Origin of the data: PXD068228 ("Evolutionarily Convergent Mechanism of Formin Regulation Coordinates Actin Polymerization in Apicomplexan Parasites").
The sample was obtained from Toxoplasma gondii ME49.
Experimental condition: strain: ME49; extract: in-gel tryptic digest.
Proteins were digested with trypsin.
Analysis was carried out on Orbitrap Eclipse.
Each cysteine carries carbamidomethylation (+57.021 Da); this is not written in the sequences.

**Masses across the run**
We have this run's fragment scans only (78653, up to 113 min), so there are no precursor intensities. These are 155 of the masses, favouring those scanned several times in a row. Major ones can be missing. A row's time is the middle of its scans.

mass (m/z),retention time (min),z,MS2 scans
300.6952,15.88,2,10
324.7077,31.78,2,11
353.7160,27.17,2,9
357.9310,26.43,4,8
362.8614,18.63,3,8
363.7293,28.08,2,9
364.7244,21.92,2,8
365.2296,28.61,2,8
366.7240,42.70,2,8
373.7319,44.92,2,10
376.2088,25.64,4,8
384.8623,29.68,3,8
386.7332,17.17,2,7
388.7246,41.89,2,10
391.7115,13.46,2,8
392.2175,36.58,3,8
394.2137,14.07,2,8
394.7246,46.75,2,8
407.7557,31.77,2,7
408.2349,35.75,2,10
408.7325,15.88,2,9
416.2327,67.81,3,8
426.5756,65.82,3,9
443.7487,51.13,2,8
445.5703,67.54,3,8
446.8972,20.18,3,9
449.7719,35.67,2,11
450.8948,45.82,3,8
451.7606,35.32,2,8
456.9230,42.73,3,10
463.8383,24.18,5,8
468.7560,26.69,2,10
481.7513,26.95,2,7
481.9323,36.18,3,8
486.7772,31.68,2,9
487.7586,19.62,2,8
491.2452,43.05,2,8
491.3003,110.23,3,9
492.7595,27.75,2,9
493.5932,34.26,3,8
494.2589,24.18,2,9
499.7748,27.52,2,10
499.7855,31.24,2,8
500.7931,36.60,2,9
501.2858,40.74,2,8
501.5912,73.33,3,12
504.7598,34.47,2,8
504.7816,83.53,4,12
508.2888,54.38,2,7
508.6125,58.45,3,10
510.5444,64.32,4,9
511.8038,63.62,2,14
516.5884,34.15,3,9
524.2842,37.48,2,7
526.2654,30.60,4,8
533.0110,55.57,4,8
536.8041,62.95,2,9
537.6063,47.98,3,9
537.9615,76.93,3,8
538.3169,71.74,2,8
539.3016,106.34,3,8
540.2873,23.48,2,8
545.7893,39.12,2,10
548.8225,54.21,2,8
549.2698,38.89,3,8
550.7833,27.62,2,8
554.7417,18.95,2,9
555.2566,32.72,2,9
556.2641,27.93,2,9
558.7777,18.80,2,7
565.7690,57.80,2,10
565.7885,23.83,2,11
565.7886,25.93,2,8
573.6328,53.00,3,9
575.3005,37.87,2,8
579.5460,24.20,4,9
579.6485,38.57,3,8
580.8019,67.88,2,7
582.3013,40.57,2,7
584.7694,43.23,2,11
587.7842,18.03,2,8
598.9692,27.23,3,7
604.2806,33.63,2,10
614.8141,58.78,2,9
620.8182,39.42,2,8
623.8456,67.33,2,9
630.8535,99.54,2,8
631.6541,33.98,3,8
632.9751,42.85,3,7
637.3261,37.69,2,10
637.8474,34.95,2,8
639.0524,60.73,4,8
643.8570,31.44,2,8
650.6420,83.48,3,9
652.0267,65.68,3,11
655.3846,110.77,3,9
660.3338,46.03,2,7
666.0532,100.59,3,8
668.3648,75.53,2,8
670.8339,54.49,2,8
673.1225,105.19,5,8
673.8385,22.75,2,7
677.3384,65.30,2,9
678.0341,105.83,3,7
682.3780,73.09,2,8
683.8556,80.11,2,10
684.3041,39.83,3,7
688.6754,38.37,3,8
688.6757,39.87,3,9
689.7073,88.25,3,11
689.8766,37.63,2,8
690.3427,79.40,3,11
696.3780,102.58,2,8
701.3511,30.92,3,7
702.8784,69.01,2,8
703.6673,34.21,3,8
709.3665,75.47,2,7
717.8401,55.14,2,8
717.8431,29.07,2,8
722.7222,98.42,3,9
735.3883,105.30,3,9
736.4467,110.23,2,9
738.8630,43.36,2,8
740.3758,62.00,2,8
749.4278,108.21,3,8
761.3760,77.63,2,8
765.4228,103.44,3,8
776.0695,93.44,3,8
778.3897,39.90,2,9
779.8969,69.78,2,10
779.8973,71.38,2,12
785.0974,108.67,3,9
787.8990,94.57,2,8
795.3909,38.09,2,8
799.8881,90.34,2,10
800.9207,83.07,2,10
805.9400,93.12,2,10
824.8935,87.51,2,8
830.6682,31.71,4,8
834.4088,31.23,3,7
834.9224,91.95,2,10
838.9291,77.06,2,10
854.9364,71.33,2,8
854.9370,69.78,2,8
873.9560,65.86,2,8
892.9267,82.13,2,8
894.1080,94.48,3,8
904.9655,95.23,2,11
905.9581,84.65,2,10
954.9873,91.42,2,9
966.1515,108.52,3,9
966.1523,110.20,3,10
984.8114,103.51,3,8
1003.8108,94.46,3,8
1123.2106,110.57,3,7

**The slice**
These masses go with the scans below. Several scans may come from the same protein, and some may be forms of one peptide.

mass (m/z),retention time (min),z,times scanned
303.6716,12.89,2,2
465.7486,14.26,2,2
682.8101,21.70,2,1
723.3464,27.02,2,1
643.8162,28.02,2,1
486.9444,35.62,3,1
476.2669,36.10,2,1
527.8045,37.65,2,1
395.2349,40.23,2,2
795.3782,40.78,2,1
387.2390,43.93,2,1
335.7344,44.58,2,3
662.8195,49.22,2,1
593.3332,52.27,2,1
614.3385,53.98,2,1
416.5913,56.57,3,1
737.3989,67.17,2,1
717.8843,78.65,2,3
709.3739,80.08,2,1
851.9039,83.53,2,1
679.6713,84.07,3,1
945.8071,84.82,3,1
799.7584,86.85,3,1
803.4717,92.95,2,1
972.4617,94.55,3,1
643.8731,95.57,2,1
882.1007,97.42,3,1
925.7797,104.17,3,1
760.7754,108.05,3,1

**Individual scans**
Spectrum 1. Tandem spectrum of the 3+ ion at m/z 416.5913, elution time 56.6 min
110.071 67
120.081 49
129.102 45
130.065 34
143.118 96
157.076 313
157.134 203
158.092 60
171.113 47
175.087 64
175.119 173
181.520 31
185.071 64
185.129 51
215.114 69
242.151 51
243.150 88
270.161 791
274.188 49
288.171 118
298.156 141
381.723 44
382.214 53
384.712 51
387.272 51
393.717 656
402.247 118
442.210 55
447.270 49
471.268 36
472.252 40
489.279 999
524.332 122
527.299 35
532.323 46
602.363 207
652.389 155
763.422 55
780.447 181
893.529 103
Labelled peaks: 175.12 is y1 +R, 274.19 is y2 +V, 387.27 is y3 +L, 524.33 is y4 +H, 652.39 is y5 +Q, 780.45 is y6 +Q, 893.53 is y7 +L, 447.27 is y7++, 532.32 is y9++ +GL, 185.13 is b2 +AL, 242.15 is b3 +G, 158.09 is y1-NH3, 763.42 is y6-NH3, 382.21 is y6-NH3++, 157.13 is a2, 110.07 is imm(H)
Hits:
* ALGLLQQHLVR | firm
Source protein: Sec7 domain-containing protein (TGME49_232190, A0A125YQ40)

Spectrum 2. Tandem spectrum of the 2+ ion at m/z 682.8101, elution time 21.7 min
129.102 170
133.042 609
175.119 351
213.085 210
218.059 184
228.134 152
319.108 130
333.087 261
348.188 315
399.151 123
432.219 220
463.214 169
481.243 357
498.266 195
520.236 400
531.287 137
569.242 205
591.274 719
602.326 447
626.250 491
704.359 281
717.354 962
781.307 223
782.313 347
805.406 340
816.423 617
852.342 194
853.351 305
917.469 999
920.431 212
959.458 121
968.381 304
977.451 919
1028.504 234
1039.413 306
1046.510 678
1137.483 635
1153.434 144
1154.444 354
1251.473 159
Labelled peaks: 348.19 is y4, 463.21 is y5 +D, 520.24 is y6 +G, 591.27 is y7 +A, 704.36 is y8 +L, 805.41 is y9 +T, 920.43 is y10 +D, 977.45 is y11 +G, 1137.48 is y12 +C, 569.24 is y12++, 228.13 is b3 +AGV, 129.10 is y1-H2O, 333.09 is internal CGD, 133.04 is imm(C(cam))
Hits:
* AGVCGDTLAGDGGSK | firm
Source protein: Bromodomain-containing protein (TGME49_306460, S8EVL0)

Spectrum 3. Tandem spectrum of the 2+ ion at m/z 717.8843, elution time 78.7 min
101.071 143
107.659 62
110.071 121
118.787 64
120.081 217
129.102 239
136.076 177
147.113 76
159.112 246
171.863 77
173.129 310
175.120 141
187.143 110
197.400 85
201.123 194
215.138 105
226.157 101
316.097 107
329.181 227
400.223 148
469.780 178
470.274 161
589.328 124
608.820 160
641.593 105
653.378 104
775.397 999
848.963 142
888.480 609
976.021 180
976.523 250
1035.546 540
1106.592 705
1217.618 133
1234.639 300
Labelled peaks: 175.12 is y1 +R, 589.33 is y5, 775.40 is y7 +GE, 888.48 is y8 +L, 1035.55 is y9 +F, 1106.59 is y10 +A, 1234.64 is y11 +Q, 201.12 is b2 +SI, 329.18 is b3 +Q, 400.22 is b4 +A, 1217.62 is y11-NH3, 608.82 is y11-H2O++, 173.13 is a2, 187.14 is internal TL-CO, 215.14 is internal TL, 101.07 is imm(Q), 120.08 is imm(F)
Hits:
* SIQAFLGEETLAR | firm
Source protein: Bromodomain-containing protein (TGME49_306460, S8EVL0)

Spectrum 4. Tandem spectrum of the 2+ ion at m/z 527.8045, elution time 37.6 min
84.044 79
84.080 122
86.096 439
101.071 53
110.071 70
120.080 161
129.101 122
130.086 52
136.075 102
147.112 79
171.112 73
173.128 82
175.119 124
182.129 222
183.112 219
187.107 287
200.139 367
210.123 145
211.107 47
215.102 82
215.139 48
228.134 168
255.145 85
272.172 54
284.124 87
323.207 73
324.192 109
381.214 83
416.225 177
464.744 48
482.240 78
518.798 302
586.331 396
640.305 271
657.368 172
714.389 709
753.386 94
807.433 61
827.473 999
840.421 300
Labelled peaks: 175.12 is y1 +R, 272.17 is y2 +P, 416.23 is y4 +GS, 586.33 is y6 +GL, 657.37 is y7 +A, 714.39 is y8 +G, 827.47 is y9 +L, 228.13 is b2 +QV, 255.15 is y2-NH3, 210.12 is b2-H2O, 211.11 is b2-NH3, 323.21 is b3-H2O, 324.19 is b3-NH3, 381.21 is b4-NH3, 101.07 is a1, 200.14 is a2, 518.80 is prec-H2O++, 171.11 is internal LG, 84.04 is imm(Q-NH3), 86.10 is imm(L/I)
Hits:
* QVLGAGLGSPR | firm
Source protein: Bromodomain-containing protein (TGME49_306460, S8EVL0)

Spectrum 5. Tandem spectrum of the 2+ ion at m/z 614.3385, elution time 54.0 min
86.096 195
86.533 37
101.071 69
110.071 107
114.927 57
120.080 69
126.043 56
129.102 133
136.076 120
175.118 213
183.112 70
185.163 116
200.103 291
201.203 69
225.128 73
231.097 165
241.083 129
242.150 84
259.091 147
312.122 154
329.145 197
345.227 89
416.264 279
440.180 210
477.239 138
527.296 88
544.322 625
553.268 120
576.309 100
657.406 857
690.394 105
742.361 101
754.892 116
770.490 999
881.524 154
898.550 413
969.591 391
Labelled peaks: 175.12 is y1 +R, 345.23 is y3 +AV, 416.26 is y4 +A, 544.32 is y5 +Q, 657.41 is y6 +L, 770.49 is y7 +L, 898.55 is y8 +Q, 969.59 is y9 +A, 259.09 is b2 +EE, 527.30 is y5-NH3, 881.52 is y8-NH3, 241.08 is b2-H2O, 312.12 is b3-H2O, 440.18 is b4-H2O, 553.27 is b5-H2O, 231.10 is a2, 200.10 is internal AQ, 242.15 is internal QL, 329.15 is internal EAQ, 86.10 is imm(L/I), 101.07 is imm(Q)
Hits:
* EEAQLLQAAVR | firm
Source protein: Bromodomain-containing protein (TGME49_306460, S8EVL0)

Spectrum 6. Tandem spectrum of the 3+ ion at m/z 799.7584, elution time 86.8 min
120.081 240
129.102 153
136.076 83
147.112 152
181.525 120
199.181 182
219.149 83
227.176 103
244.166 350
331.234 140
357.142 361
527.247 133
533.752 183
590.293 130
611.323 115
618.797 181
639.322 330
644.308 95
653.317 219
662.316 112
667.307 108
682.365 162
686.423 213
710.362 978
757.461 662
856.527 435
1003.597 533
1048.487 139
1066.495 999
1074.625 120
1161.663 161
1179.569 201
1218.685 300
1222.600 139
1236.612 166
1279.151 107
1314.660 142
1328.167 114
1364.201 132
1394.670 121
Labelled peaks: 147.11 is y1 +K, 331.23 is y3 +AL, 686.42 is y6 +NLQ, 757.46 is y7 +A, 856.53 is y8 +V, 1003.60 is y9 +F, 1074.63 is y10 +A, 1161.66 is y11 +S, 1218.69 is y12 +G, 639.32 is b7, 710.36 is b8 +A, 1066.50 is b12, 533.75 is b12++, 1179.57 is b13 +L, 590.29 is b13++, 1236.61 is b14 +G, 618.80 is b14++, 662.32 is b15++ +S, 1394.67 is b16 +A, 129.10 is y1-H2O, 1048.49 is b12-H2O, 653.32 is b15-H2O++, 611.32 is a7, 682.37 is a8, 357.14 is internal PSGD, 527.25 is internal PSGDLG, 120.08 is imm(F)
Hits:
* RPAGGAEAPSGDLGSAFVANLQALK | firm
Source protein: Sec7 domain-containing protein (TGME49_232190, A0A125YQ40)

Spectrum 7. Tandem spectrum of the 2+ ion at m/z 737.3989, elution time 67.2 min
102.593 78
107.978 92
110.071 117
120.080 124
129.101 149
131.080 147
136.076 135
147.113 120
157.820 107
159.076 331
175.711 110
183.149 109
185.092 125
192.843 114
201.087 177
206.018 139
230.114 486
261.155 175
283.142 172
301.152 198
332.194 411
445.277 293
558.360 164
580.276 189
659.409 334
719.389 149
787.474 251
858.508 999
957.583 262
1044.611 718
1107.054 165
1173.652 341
Labelled peaks: 147.11 is y1 +K, 261.16 is y3 +GG, 332.19 is y4 +A, 445.28 is y5 +I, 558.36 is y6 +I, 659.41 is y7 +T, 787.47 is y8 +Q, 858.51 is y9 +A, 957.58 is y10 +V, 1044.61 is y11 +S, 1173.65 is y12 +E, 159.08 is b2 +SA, 230.11 is b3 +A, 301.15 is b4 +A, 129.10 is y1-H2O, 283.14 is b4-H2O, 131.08 is a2, 201.09 is internal AE
Hits:
* SAAAESVAQTIIAGGK | firm
Source protein: Sec7 domain-containing protein (TGME49_232190, A0A125YQ40)

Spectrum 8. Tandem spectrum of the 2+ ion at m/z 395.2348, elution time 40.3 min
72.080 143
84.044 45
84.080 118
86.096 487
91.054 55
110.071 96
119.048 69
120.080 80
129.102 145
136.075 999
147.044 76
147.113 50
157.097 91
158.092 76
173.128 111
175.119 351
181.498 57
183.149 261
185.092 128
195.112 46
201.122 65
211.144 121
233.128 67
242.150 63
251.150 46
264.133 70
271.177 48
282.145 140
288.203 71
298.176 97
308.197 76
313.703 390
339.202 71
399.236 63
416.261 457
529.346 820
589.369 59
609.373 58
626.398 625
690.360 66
Labelled peaks: 175.12 is y1 +R, 288.20 is y2 +L, 529.35 is y5 +VAA, 158.09 is y1-NH3, 271.18 is y2-NH3, 233.13 is a2, 242.15 is internal VAA, 72.08 is imm(V), 86.10 is imm(L/I)
Hits:
* LM(+15.99)VAALR | good
Source protein: Sec7 domain-containing protein (TGME49_232190, A0A125YQ40)

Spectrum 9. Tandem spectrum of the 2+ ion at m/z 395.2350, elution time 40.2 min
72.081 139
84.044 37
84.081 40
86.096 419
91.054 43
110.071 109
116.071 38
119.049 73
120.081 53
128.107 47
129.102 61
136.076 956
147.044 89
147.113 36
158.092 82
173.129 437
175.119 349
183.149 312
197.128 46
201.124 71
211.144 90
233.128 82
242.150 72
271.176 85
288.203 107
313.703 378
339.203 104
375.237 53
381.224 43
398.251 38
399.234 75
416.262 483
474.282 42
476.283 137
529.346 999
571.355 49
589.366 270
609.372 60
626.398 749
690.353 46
The same precursor as scan 8 and at about the same time. Recurring here: scan 8's y1, y2 and y5.
Labelled peaks: 175.12 is y1 +R, 288.20 is y2 +L, 529.35 is y5 +VAA, 158.09 is y1-NH3, 271.18 is y2-NH3, 197.13 is b2-CH4SO, 233.13 is a2, 242.15 is internal VAA, 72.08 is imm(V), 86.10 is imm(L/I)
Hits:
* LM(+15.99)VAALR | good
Source protein: Sec7 domain-containing protein (TGME49_232190, A0A125YQ40)

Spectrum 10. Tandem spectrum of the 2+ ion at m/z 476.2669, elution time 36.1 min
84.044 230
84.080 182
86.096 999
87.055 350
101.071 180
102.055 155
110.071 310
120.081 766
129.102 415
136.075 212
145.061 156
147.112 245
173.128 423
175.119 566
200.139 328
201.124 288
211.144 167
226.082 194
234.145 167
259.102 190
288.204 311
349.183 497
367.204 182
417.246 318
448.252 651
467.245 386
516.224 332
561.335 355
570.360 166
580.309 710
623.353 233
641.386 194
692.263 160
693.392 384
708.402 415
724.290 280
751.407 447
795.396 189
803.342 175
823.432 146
Labelled peaks: 175.12 is y1 +R, 288.20 is y2 +L, 623.35 is y5 +AYT, 751.41 is y6 +Q, 201.12 is b2 +SI, 367.20 is y6-H2O++, 173.13 is a2, 84.04 is imm(Q-NH3), 86.10 is imm(L/I), 101.07 is imm(Q), 136.08 is imm(Y)
Hits:
* SIQAYTLR | firm
Source protein: Aminopeptidase N, putative (TGME49_224350, S8G5K8)

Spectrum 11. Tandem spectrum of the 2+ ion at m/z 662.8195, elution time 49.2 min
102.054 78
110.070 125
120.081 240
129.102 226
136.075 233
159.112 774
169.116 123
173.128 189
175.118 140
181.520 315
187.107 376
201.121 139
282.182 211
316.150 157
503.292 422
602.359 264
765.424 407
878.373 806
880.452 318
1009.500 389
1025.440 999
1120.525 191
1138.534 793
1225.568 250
Labelled peaks: 878.37 is y8, 1025.44 is y9 +F, 1138.53 is y10 +I, 1225.57 is y11 +S, 187.11 is b2 +VS, 129.10 is y1-H2O, 1120.53 is y10-H2O, 282.18 is b3-H2O, 159.11 is a2, 173.13 is internal SI-CO, 201.12 is internal SI, 102.05 is imm(E), 120.08 is imm(F)
Hits:
* VSIFSEPEDSSK | good
Source protein: Aminopeptidase N, putative (TGME49_224350, S8G5K8)

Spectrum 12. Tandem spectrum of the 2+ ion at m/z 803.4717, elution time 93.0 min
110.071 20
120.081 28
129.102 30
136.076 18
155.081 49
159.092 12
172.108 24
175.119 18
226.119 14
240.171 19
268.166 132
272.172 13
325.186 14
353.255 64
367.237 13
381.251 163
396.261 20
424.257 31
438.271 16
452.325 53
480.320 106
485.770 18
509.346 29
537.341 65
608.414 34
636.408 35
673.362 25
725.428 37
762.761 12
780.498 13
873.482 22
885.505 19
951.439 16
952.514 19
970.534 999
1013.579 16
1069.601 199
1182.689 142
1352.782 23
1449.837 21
Labelled peaks: 175.12 is y1 +R, 272.17 is y2 +P, 673.36 is y7, 873.48 is y9 +SL, 970.53 is y10 +P, 485.77 is y10++, 1069.60 is y11 +V, 1182.69 is y12 +L, 1352.78 is y14 +GL, 1449.84 is y15 +P, 725.43 is y15++, 424.26 is b5, 537.34 is b6 +L, 636.41 is b7 +V, 952.51 is y10-H2O, 129.10 is a2, 396.26 is a5, 509.35 is a6, 608.41 is a7, 155.08 is internal PG, 268.17 is internal PGL, 367.24 is internal VPGL, 381.25 is internal PGLL, 480.32 is internal PGLLV
Hits:
* GVPGLLVPSLGGLSSPR | firm
Source protein: Sec7 domain-containing protein (TGME49_232190, A0A125YQ40)

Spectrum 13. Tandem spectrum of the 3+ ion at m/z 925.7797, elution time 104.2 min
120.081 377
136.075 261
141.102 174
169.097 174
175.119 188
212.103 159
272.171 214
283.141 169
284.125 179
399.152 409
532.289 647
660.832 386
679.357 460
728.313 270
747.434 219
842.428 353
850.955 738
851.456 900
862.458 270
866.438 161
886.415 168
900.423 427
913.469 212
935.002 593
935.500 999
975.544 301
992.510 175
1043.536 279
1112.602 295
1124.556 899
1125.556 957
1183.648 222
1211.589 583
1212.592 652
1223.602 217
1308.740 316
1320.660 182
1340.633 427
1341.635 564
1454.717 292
Labelled peaks: 175.12 is y1 +R, 272.17 is y2 +P, 532.29 is y4 +PY, 679.36 is y5 +F, 842.43 is y6 +Y, 913.47 is y7 +A, 1124.56 is y9 +PN, 1211.59 is y10 +S, 1340.63 is y11 +E, 283.14 is internal PNA, 120.08 is imm(F), 136.08 is imm(Y), 1125.56 is y9 isotope, 1212.59 is y10 isotope, 1341.64 is y11 isotope
Hits:
* ASSSLAAVAAGDSSFLESPNAYFPYPR | good
Source protein: Sec7 domain-containing protein (TGME49_232190, A0A125YQ40)

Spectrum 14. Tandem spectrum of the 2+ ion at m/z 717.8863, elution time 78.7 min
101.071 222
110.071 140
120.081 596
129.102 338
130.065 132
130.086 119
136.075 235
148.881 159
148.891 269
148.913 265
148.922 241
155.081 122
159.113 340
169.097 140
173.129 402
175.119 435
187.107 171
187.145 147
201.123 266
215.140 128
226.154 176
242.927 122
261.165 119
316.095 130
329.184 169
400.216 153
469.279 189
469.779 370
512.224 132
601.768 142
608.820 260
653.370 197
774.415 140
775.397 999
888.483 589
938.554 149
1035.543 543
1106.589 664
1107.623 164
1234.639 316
Same precursor as scan 3 and at about the same time. Shared peaks include scan 3's b3, b4, y1, y7, y8, y9, y10 and y11.
Labelled peaks: 175.12 is y1 +R, 775.40 is y7, 888.48 is y8 +L, 1035.54 is y9 +F, 1106.59 is y10 +A, 1234.64 is y11 +Q, 201.12 is b2 +SI, 329.18 is b3 +Q, 400.22 is b4 +A, 608.82 is y11-H2O++, 173.13 is a2, 187.15 is internal TL-CO, 215.14 is internal TL, 101.07 is imm(Q), 120.08 is imm(F)
Hits:
* SIQAFLGEETLAR | firm
Source protein: Bromodomain-containing protein (TGME49_306460, S8EVL0)

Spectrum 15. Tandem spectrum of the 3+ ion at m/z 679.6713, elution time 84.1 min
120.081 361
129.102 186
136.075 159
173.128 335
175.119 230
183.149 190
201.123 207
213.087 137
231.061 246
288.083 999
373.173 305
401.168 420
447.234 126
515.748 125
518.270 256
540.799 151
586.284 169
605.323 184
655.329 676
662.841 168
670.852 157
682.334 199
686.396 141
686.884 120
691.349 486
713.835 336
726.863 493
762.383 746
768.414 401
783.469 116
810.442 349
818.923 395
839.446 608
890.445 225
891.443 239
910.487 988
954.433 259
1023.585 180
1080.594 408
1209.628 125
Labelled peaks: 175.12 is y1 +R, 447.23 is y4 +ANS, 518.27 is y5 +A, 655.33 is y6 +H, 768.41 is y7 +L, 839.45 is y8 +A, 910.49 is y9 +A, 1080.59 is y11 +GL, 540.80 is y11++, 1209.63 is y12 +E, 605.32 is y12++, 662.84 is y13++ +D, 691.35 is y14++ +G, 726.86 is y15++ +A, 762.38 is y16++ +A, 818.92 is y17++ +L, 231.06 is b2 +DD, 288.08 is b3 +G, 401.17 is b4 +L, 682.33 is y14-H2O++, 373.17 is a4
Hits:
* DDGLLAAGDEGLAALHAANSR | firm
Source protein: Sec7 domain-containing protein (TGME49_232190, A0A125YQ40)

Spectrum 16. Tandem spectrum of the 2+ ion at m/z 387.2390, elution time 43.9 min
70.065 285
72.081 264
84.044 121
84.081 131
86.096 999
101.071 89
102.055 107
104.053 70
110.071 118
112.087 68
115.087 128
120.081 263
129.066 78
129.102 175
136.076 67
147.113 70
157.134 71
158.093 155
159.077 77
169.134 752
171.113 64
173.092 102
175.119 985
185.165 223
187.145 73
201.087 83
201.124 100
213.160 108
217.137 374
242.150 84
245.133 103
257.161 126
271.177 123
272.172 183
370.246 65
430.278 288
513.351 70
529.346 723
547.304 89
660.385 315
Labelled peaks: 175.12 is y1 +R, 430.28 is y4 +AAL, 529.35 is y5 +V, 660.39 is y6 +M, 245.13 is b2 +LM, 158.09 is y1-NH3, 271.18 is y2-NH3, 217.14 is a2, 171.11 is internal VA, 242.15 is internal VAA, 72.08 is imm(V), 86.10 is imm(L/I), 104.05 is imm(M), 112.09 is imm(R-NH3)
Hits:
* LMVAALR | firm
Source protein: Sec7 domain-containing protein (TGME49_232190, A0A125YQ40)

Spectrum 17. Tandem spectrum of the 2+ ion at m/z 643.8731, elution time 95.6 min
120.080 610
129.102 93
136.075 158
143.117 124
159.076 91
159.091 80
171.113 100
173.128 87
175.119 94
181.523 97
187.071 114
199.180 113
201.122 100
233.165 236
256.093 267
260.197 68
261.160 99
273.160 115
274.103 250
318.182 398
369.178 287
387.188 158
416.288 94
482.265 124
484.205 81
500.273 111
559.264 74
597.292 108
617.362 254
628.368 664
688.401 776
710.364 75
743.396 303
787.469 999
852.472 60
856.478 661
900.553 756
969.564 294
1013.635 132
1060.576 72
Labelled peaks: 175.12 is y1 +R, 617.36 is y5, 688.40 is y6 +A, 787.47 is y7 +V, 900.55 is y8 +L, 1013.64 is y9 +L, 187.07 is b2 +DA, 274.10 is b3 +S, 387.19 is b4 +L, 500.27 is b5 +L, 256.09 is b3-H2O, 369.18 is b4-H2O, 482.27 is b5-H2O, 159.08 is a2, 143.12 is internal VA-CO, 171.11 is internal VA, 173.13 is internal SL-CO, 201.12 is internal SL
Hits:
* DASLLVASELLR | firm
Source protein: Sec7 domain-containing protein (TGME49_232190, A0A125YQ40)

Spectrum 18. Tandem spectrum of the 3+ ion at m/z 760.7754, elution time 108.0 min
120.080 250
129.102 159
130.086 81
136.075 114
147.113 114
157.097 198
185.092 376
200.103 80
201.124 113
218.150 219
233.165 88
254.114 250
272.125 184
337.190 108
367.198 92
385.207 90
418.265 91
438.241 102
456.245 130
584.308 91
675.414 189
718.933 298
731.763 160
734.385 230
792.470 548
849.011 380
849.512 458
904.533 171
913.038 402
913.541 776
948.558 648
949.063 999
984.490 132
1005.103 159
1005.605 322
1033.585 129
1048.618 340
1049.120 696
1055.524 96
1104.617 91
Labelled peaks: 147.11 is y1 +K, 218.15 is y2 +A, 418.27 is y4 +SL, 675.41 is y14++, 718.93 is y15++ +S, 792.47 is y16++ +F, 849.01 is y17++ +L, 913.04 is y18++ +Q, 948.56 is y19++ +A, 1005.10 is y20++ +L, 1048.62 is y21++ +S, 731.76 is y22+++ +P, 185.09 is b2 +SP, 272.13 is b3 +S, 385.21 is b4 +L, 456.25 is b5 +A, 584.31 is b6 +Q, 129.10 is y1-H2O, 130.09 is y1-NH3, 201.12 is y2-NH3, 904.53 is y18-NH3++, 254.11 is b3-H2O, 367.20 is b4-H2O, 438.24 is b5-H2O, 157.10 is a2, 200.10 is internal AQ, 120.08 is imm(F), 849.51 is y17++ isotope, 913.54 is y18++ isotope, 949.06 is y19++ isotope, 1005.61 is y20++ isotope, 1049.12 is y21++ isotope
Hits:
* SPSLAQLFSPRPVVAGALASLAK | firm
Source protein: Sec7 domain-containing protein (TGME49_232190, A0A125YQ40)

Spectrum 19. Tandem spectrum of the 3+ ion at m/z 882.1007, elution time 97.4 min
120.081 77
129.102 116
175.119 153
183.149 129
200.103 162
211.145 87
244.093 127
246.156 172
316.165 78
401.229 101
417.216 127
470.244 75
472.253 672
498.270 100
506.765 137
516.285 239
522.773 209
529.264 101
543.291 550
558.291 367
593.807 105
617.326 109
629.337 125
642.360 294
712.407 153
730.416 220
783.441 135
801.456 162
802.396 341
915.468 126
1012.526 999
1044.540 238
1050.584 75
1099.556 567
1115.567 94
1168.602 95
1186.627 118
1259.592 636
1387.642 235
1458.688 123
Labelled peaks: 175.12 is y1 +R, 246.16 is y2 +A, 472.25 is y4 +PE, 543.29 is y5 +A, 642.36 is y6 +V, 802.40 is y7 +C, 915.47 is y8 +L, 1012.53 is y9 +P, 506.77 is y9++, 1099.56 is y10 +S, 1259.59 is y11 +C, 1387.64 is y12 +Q, 1458.69 is y13 +A, 417.22 is b4, 516.29 is b5 +V, 617.33 is b6 +T, 730.42 is b7 +L, 801.46 is b8 +A, 1044.54 is b10 +QD, 1115.57 is b11 +A, 1186.63 is b12 +A, 498.27 is b5-H2O, 712.41 is b7-H2O, 783.44 is b8-H2O, 1168.60 is b12-H2O, 183.15 is internal PL-CO, 200.10 is internal AQ, 211.15 is internal PL, 244.09 is internal QD, 316.17 is internal PAF, 470.24 is internal PLCV, 120.08 is imm(F)
Hits:
* TPAFVTLAQDAAAQCSPLCVAPEAR | firm
Source protein: Sec7 domain-containing protein (TGME49_232190, A0A125YQ40)

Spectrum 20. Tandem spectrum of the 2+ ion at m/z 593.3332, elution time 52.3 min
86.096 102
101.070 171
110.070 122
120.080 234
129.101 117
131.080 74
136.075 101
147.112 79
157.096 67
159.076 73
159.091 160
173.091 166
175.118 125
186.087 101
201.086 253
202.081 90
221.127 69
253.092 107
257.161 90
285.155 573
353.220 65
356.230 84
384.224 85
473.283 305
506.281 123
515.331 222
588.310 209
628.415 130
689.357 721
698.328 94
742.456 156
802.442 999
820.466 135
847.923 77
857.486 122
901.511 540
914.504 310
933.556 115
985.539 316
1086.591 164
Labelled peaks: 175.12 is y1 +R, 473.28 is y4 +ALN, 588.31 is y5 +D, 689.36 is y6 +T, 802.44 is y7 +L, 901.51 is y8 +V, 1086.59 is y10 +GQ, 157.10 is b2 +VG, 285.16 is b3 +Q, 384.22 is b4 +V, 506.28 is y9-H2O++, 129.10 is a2, 257.16 is a3, 356.23 is a4, 186.09 is internal GQ, 86.10 is imm(L/I), 101.07 is imm(Q)
Hits:
* VGQVLTDALNR | firm
Source protein: Bromodomain-containing protein (TGME49_306460, S8EVL0)

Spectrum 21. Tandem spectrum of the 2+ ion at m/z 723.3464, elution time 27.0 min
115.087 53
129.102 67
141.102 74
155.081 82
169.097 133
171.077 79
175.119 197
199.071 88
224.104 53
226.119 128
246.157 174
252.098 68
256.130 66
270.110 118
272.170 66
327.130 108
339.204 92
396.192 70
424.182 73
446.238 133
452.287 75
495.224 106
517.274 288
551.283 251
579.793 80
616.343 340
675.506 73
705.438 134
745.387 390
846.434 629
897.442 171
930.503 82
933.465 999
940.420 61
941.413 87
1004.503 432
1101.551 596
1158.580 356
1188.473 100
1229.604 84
Labelled peaks: 175.12 is y1 +R, 246.16 is y2 +A, 446.24 is y4 +AE, 517.27 is y5 +A, 616.34 is y6 +V, 745.39 is y7 +E, 846.43 is y8 +T, 933.47 is y9 +S, 1004.50 is y10 +A, 1101.55 is y11 +P, 551.28 is y11++, 1158.58 is y12 +G, 579.79 is y12++, 1229.60 is y13 +A, 199.07 is b2-H2O, 270.11 is b3-H2O, 327.13 is b4-H2O, 424.18 is b5-H2O, 495.22 is b6-H2O, 141.10 is internal PA-CO, 155.08 is internal GP, 169.10 is internal PA, 226.12 is internal AGP, 256.13 is internal PAS
Hits:
* ESAGPASTEVAAEAR | firm
Source protein: Bromodomain-containing protein (TGME49_306460, S8EVL0)

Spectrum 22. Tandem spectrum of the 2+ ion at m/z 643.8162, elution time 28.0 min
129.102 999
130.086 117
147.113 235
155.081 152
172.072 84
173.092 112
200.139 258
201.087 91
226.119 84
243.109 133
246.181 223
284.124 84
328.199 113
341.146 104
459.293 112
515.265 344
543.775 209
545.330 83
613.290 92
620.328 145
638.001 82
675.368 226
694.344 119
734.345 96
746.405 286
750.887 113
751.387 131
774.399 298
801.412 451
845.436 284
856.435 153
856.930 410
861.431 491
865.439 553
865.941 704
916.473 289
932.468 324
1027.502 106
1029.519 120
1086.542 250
Labelled peaks: 147.11 is y1 +K, 459.29 is y5, 675.37 is y7 +TD, 746.41 is y8 +A, 861.43 is y9 +D, 932.47 is y10 +A, 1029.52 is y11 +P, 515.27 is y11++, 1086.54 is y12 +G, 543.78 is y12++, 201.09 is b2 +AE, 129.10 is y1-H2O, 130.09 is y1-NH3, 200.14 is y2-H2O, 173.09 is a2, 226.12 is internal GPA, 284.12 is internal EGP, 341.15 is internal GPAD
Hits:
* AEGPADATDAGLAK | firm
Source protein: Bromodomain-containing protein (TGME49_306460, S8EVL0)

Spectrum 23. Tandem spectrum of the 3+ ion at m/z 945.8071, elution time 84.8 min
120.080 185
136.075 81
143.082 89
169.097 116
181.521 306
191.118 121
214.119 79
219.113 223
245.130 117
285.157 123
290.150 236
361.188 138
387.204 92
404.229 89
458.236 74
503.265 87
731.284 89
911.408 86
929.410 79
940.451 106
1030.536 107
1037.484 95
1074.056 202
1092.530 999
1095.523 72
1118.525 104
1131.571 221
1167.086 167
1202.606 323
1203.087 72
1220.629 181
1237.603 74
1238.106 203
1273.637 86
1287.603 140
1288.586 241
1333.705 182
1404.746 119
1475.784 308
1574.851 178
Labelled peaks: 1092.53 is y12, 1220.63 is y13 +K, 1333.71 is y14 +L, 1404.75 is y15 +A, 1475.78 is y16 +A, 1574.85 is y17 +V, 1030.54 is y22++, 1074.06 is y23++ +S, 1131.57 is y24++ +D, 1167.09 is y25++ +A, 1238.11 is y27++ +AA, 1273.64 is y28++ +A, 219.11 is b2 +FA, 290.15 is b3 +A, 361.19 is b4 +A, 503.27 is b6 +AA, 191.12 is a2, 143.08 is internal AA, 169.10 is internal PA, 214.12 is internal AAA, 285.16 is internal AAAA, 120.08 is imm(F)
Hits:
* FAAAAAADSADEAVVAALKPASSSGSSLSGR | good
Source protein: Bromodomain-containing protein (TGME49_306460, S8EVL0)

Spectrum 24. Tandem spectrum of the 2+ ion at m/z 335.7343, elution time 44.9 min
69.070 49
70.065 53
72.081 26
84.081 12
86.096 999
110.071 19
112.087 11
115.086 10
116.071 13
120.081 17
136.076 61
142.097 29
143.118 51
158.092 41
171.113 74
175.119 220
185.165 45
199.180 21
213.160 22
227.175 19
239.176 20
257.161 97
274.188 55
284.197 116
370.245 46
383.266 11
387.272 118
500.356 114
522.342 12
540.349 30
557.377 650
Labelled peaks: none
Hits: unassigned

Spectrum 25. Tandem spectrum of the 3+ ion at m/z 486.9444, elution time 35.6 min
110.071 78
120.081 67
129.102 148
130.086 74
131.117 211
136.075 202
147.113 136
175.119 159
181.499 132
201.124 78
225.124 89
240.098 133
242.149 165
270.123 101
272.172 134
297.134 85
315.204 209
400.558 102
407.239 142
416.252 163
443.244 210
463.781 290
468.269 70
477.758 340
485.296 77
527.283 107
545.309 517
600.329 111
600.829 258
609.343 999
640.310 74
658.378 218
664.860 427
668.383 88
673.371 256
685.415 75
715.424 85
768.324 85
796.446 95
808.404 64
Labelled peaks: 175.12 is y1 +R, 272.17 is y2 +P, 485.30 is y4 +GR, 685.42 is y6 +TV, 407.24 is y7++ +Q, 463.78 is y8++ +L, 545.31 is y9++ +Y, 609.34 is y10++ +Q, 673.37 is y11++ +Q, 242.15 is b2 +LQ, 468.27 is y4-NH3, 668.38 is y6-NH3, 796.45 is y7-NH3, 600.83 is y10-NH3++, 664.86 is y11-NH3++, 225.12 is b2-NH3, 201.12 is internal TV, 136.08 is imm(Y)
Hits:
* LQQYLQTVGRPR | firm
Source protein: Sec7 domain-containing protein (TGME49_232190, A0A125YQ40)

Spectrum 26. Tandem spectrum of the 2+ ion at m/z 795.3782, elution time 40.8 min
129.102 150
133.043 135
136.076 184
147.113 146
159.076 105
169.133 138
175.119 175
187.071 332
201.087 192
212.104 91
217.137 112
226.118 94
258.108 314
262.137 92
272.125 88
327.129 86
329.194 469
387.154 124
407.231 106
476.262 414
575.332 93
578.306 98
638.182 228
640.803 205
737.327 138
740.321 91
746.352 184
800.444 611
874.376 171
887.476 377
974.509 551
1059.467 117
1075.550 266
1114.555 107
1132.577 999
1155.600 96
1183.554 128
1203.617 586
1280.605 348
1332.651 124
Labelled peaks: 175.12 is y1 +R, 329.19 is y3 +PG, 476.26 is y4 +F, 575.33 is y5 +V, 800.44 is y7 +PQ, 887.48 is y8 +S, 974.51 is y9 +S, 1075.55 is y10 +T, 1132.58 is y11 +G, 1203.62 is y12 +A, 1332.65 is y13 +E, 187.07 is b2 +GE, 258.11 is b3 +A, 387.15 is b4 +E, 1114.56 is y11-H2O, 159.08 is a2, 201.09 is internal EA, 226.12 is internal PQ, 272.13 is internal AEA
Hits:
* GEAEAGTSSPQVFPGR | firm
Source protein: Bromodomain-containing protein (TGME49_306460, S8EVL0)

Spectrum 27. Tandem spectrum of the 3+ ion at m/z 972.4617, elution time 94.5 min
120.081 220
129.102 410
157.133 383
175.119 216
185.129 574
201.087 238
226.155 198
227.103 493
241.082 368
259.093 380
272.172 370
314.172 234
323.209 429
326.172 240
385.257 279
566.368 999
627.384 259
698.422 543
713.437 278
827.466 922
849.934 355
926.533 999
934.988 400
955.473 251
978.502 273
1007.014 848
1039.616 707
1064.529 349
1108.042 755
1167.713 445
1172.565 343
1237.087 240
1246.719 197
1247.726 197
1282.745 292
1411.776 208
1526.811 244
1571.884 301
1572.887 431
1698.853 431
Labelled peaks: 175.12 is y1 +R, 272.17 is y2 +P, 385.26 is y3 +L, 627.38 is y5 +LE, 698.42 is y6 +A, 827.47 is y7 +E, 926.53 is y8 +V, 1039.62 is y9 +L, 1167.71 is y10 +K, 1282.75 is y11 +D, 1411.78 is y12 +E, 1526.81 is y13 +D, 1698.85 is y15 +GD, 849.93 is y15++, 934.99 is y17++ +GL, 978.50 is y18++ +S, 1007.01 is y19++ +G, 1064.53 is y20++ +D, 1108.04 is y21++ +S, 1172.57 is y22++ +E, 1237.09 is y23++ +E, 185.13 is b2 +LA, 314.17 is b3 +E, 157.13 is a2, 201.09 is internal AE, 241.08 is internal EE-H2O, 259.09 is internal EE
Hits:
* LAEEEESDGSGLGDDEDKLVEALELPR | firm
Source protein: Sec7 domain-containing protein (TGME49_232190, A0A125YQ40)

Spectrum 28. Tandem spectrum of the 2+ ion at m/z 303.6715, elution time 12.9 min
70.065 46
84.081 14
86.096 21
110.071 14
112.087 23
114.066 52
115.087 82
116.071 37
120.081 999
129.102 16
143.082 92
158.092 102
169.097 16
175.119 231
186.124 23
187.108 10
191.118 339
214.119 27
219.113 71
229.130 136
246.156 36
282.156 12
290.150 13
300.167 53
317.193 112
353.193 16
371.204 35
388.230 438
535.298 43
Labelled peaks: none
Hits: unassigned

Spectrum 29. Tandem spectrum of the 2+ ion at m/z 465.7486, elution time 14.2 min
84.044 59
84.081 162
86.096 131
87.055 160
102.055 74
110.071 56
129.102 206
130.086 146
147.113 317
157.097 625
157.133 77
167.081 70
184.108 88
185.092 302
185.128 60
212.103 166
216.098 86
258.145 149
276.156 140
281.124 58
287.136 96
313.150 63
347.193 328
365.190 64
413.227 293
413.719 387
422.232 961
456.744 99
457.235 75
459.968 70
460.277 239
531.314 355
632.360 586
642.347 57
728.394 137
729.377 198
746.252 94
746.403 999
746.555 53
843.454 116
Labelled peaks: 147.11 is y1 +K, 276.16 is y2 +E, 746.40 is y7, 843.45 is y8 +P, 422.23 is y8++, 185.09 is b2 +SP, 129.10 is y1-H2O, 130.09 is y1-NH3, 258.15 is y2-H2O, 728.39 is y7-H2O, 729.38 is y7-NH3, 365.19 is y7-NH3++, 413.23 is y8-H2O++, 413.72 is y8-NH3++, 167.08 is b2-H2O, 157.10 is a2, 456.74 is prec-H2O++, 457.24 is prec-NH3++, 84.04 is imm(E-H2O), 84.08 is imm(K-NH3), 102.06 is imm(E)
Hits:
* SPAVGKDEK | speculative
* SPQTWRR | speculative

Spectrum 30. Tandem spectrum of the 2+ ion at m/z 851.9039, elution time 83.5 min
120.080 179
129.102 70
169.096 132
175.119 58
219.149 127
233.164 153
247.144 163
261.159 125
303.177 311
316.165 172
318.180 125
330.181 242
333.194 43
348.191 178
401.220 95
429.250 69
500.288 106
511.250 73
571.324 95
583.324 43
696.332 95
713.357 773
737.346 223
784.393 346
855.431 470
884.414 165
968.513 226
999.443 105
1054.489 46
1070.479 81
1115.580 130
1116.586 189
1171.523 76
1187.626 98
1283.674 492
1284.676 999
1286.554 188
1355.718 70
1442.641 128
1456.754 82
Labelled peaks: 348.19 is y3 +NSK, 511.25 is y4 +Y, 737.35 is y6 +PE, 884.41 is y7 +F, 999.44 is y8 +D, 1070.48 is y9 +A, 1171.52 is y10 +T, 1286.55 is y11 +D, 1442.64 is y13 +GV, 261.16 is b2 +IF, 318.18 is b3 +G, 129.10 is y1-H2O, 330.18 is y3-H2O, 233.16 is a2, 120.08 is imm(F)
Hits:
* IFGVDTADFPEYNSK | firm
Source protein: Bromodomain-containing protein (TGME49_306460, S8EVL0)

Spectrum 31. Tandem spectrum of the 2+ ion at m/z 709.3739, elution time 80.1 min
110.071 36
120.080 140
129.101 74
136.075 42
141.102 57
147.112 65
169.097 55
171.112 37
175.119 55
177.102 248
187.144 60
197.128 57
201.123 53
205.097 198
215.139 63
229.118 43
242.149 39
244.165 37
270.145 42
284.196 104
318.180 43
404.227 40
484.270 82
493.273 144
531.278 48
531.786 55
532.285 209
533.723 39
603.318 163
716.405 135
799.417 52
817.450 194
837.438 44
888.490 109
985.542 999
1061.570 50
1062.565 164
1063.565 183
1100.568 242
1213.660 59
Labelled peaks: 175.12 is y1 +R, 404.23 is y4 +SAA, 532.29 is y5 +Q, 603.32 is y6 +A, 716.41 is y7 +L, 817.45 is y8 +T, 888.49 is y9 +A, 985.54 is y10 +P, 493.27 is y10++, 1100.57 is y11 +D, 1213.66 is y12 +L, 205.10 is b2 +GF, 318.18 is b3 +L, 484.27 is y10-H2O++, 177.10 is a2, 141.10 is internal PA-CO, 169.10 is internal PA, 187.14 is internal TL-CO, 197.13 is internal TL-H2O, 201.12 is internal LD-CO, 215.14 is internal TL, 229.12 is internal LD, 270.15 is internal PAT, 120.08 is imm(F)
Hits:
* GFLDPATLAQSAAR | firm
Source protein: Bromodomain-containing protein (TGME49_306460, S8EVL0)

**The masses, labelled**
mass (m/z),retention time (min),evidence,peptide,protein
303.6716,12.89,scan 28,not assigned,-
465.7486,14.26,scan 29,SPAVGKDEK (only a guess),-
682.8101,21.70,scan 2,AGVCGDTLAGDGGSK,Bromodomain-containing protein (S8EVL0)
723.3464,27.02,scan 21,ESAGPASTEVAAEAR,Bromodomain-containing protein (S8EVL0)
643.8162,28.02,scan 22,AEGPADATDAGLAK,Bromodomain-containing protein (S8EVL0)
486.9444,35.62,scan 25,LQQYLQTVGRPR,Sec7 domain-containing protein (A0A125YQ40)
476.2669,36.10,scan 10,SIQAYTLR,"Aminopeptidase N, putative (S8G5K8)"
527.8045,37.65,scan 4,QVLGAGLGSPR,Bromodomain-containing protein (S8EVL0)
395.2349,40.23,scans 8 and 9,LM(+15.99)VAALR,Sec7 domain-containing protein (A0A125YQ40)
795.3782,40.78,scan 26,GEAEAGTSSPQVFPGR,Bromodomain-containing protein (S8EVL0)
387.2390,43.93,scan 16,LMVAALR,Sec7 domain-containing protein (A0A125YQ40)
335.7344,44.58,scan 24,not assigned,-
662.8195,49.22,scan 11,VSIFSEPEDSSK,"Aminopeptidase N, putative (S8G5K8)"
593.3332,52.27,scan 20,VGQVLTDALNR,Bromodomain-containing protein (S8EVL0)
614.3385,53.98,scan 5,EEAQLLQAAVR,Bromodomain-containing protein (S8EVL0)
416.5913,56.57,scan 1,ALGLLQQHLVR,Sec7 domain-containing protein (A0A125YQ40)
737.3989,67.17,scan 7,SAAAESVAQTIIAGGK,Sec7 domain-containing protein (A0A125YQ40)
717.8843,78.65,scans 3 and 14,SIQAFLGEETLAR,Bromodomain-containing protein (S8EVL0)
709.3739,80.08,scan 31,GFLDPATLAQSAAR,Bromodomain-containing protein (S8EVL0)
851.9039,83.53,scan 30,IFGVDTADFPEYNSK,Bromodomain-containing protein (S8EVL0)
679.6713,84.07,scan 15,DDGLLAAGDEGLAALHAANSR,Sec7 domain-containing protein (A0A125YQ40)
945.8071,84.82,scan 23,FAAAAAADSADEAVVAALKPASSSGSSLSGR,Bromodomain-containing protein (S8EVL0)
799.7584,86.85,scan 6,RPAGGAEAPSGDLGSAFVANLQALK,Sec7 domain-containing protein (A0A125YQ40)
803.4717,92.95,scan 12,GVPGLLVPSLGGLSSPR,Sec7 domain-containing protein (A0A125YQ40)
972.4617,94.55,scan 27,LAEEEESDGSGLGDDEDKLVEALELPR,Sec7 domain-containing protein (A0A125YQ40)
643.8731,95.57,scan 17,DASLLVASELLR,Sec7 domain-containing protein (A0A125YQ40)
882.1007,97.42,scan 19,TPAFVTLAQDAAAQCSPLCVAPEAR,Sec7 domain-containing protein (A0A125YQ40)
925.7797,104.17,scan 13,ASSSLAAVAAGDSSFLESPNAYFPYPR,Sec7 domain-containing protein (A0A125YQ40)
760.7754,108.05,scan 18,SPSLAQLFSPRPVVAGALASLAK,Sec7 domain-containing protein (A0A125YQ40)

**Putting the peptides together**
- Scans 1, 6, 7, 8, 9, 12, 13, 15, 16, 17, 18, 19, 25 and 27: 12 peptides of Sec7 domain-containing protein (TGME49_232190, A0A125YQ40). These scans cover residues 294-316, 723-734, 869-901, 912-936, 1106-1121, 1317-1343, 2051-2077, 2093-2109, 2369-2375, 2570-2594 and 2651-2661 of its 3294 residues.
- Scans 2, 3, 4, 5, 14, 20, 21, 22, 23, 26, 30 and 31: 11 peptides of Bromodomain-containing protein (TGME49_306460, S8EVL0). These scans cover residues 127-137, 230-274, 305-319, 346-356, 400-413, 423-437, 501-513, 543-557, 696-711 and 764-774 of its 1061 residues.
- Scans 10 and 11: 2 peptides of Aminopeptidase N, putative (TGME49_224350, S8G5K8). These scans cover residues 749-760 and 1150-1157 of its 1419 residues.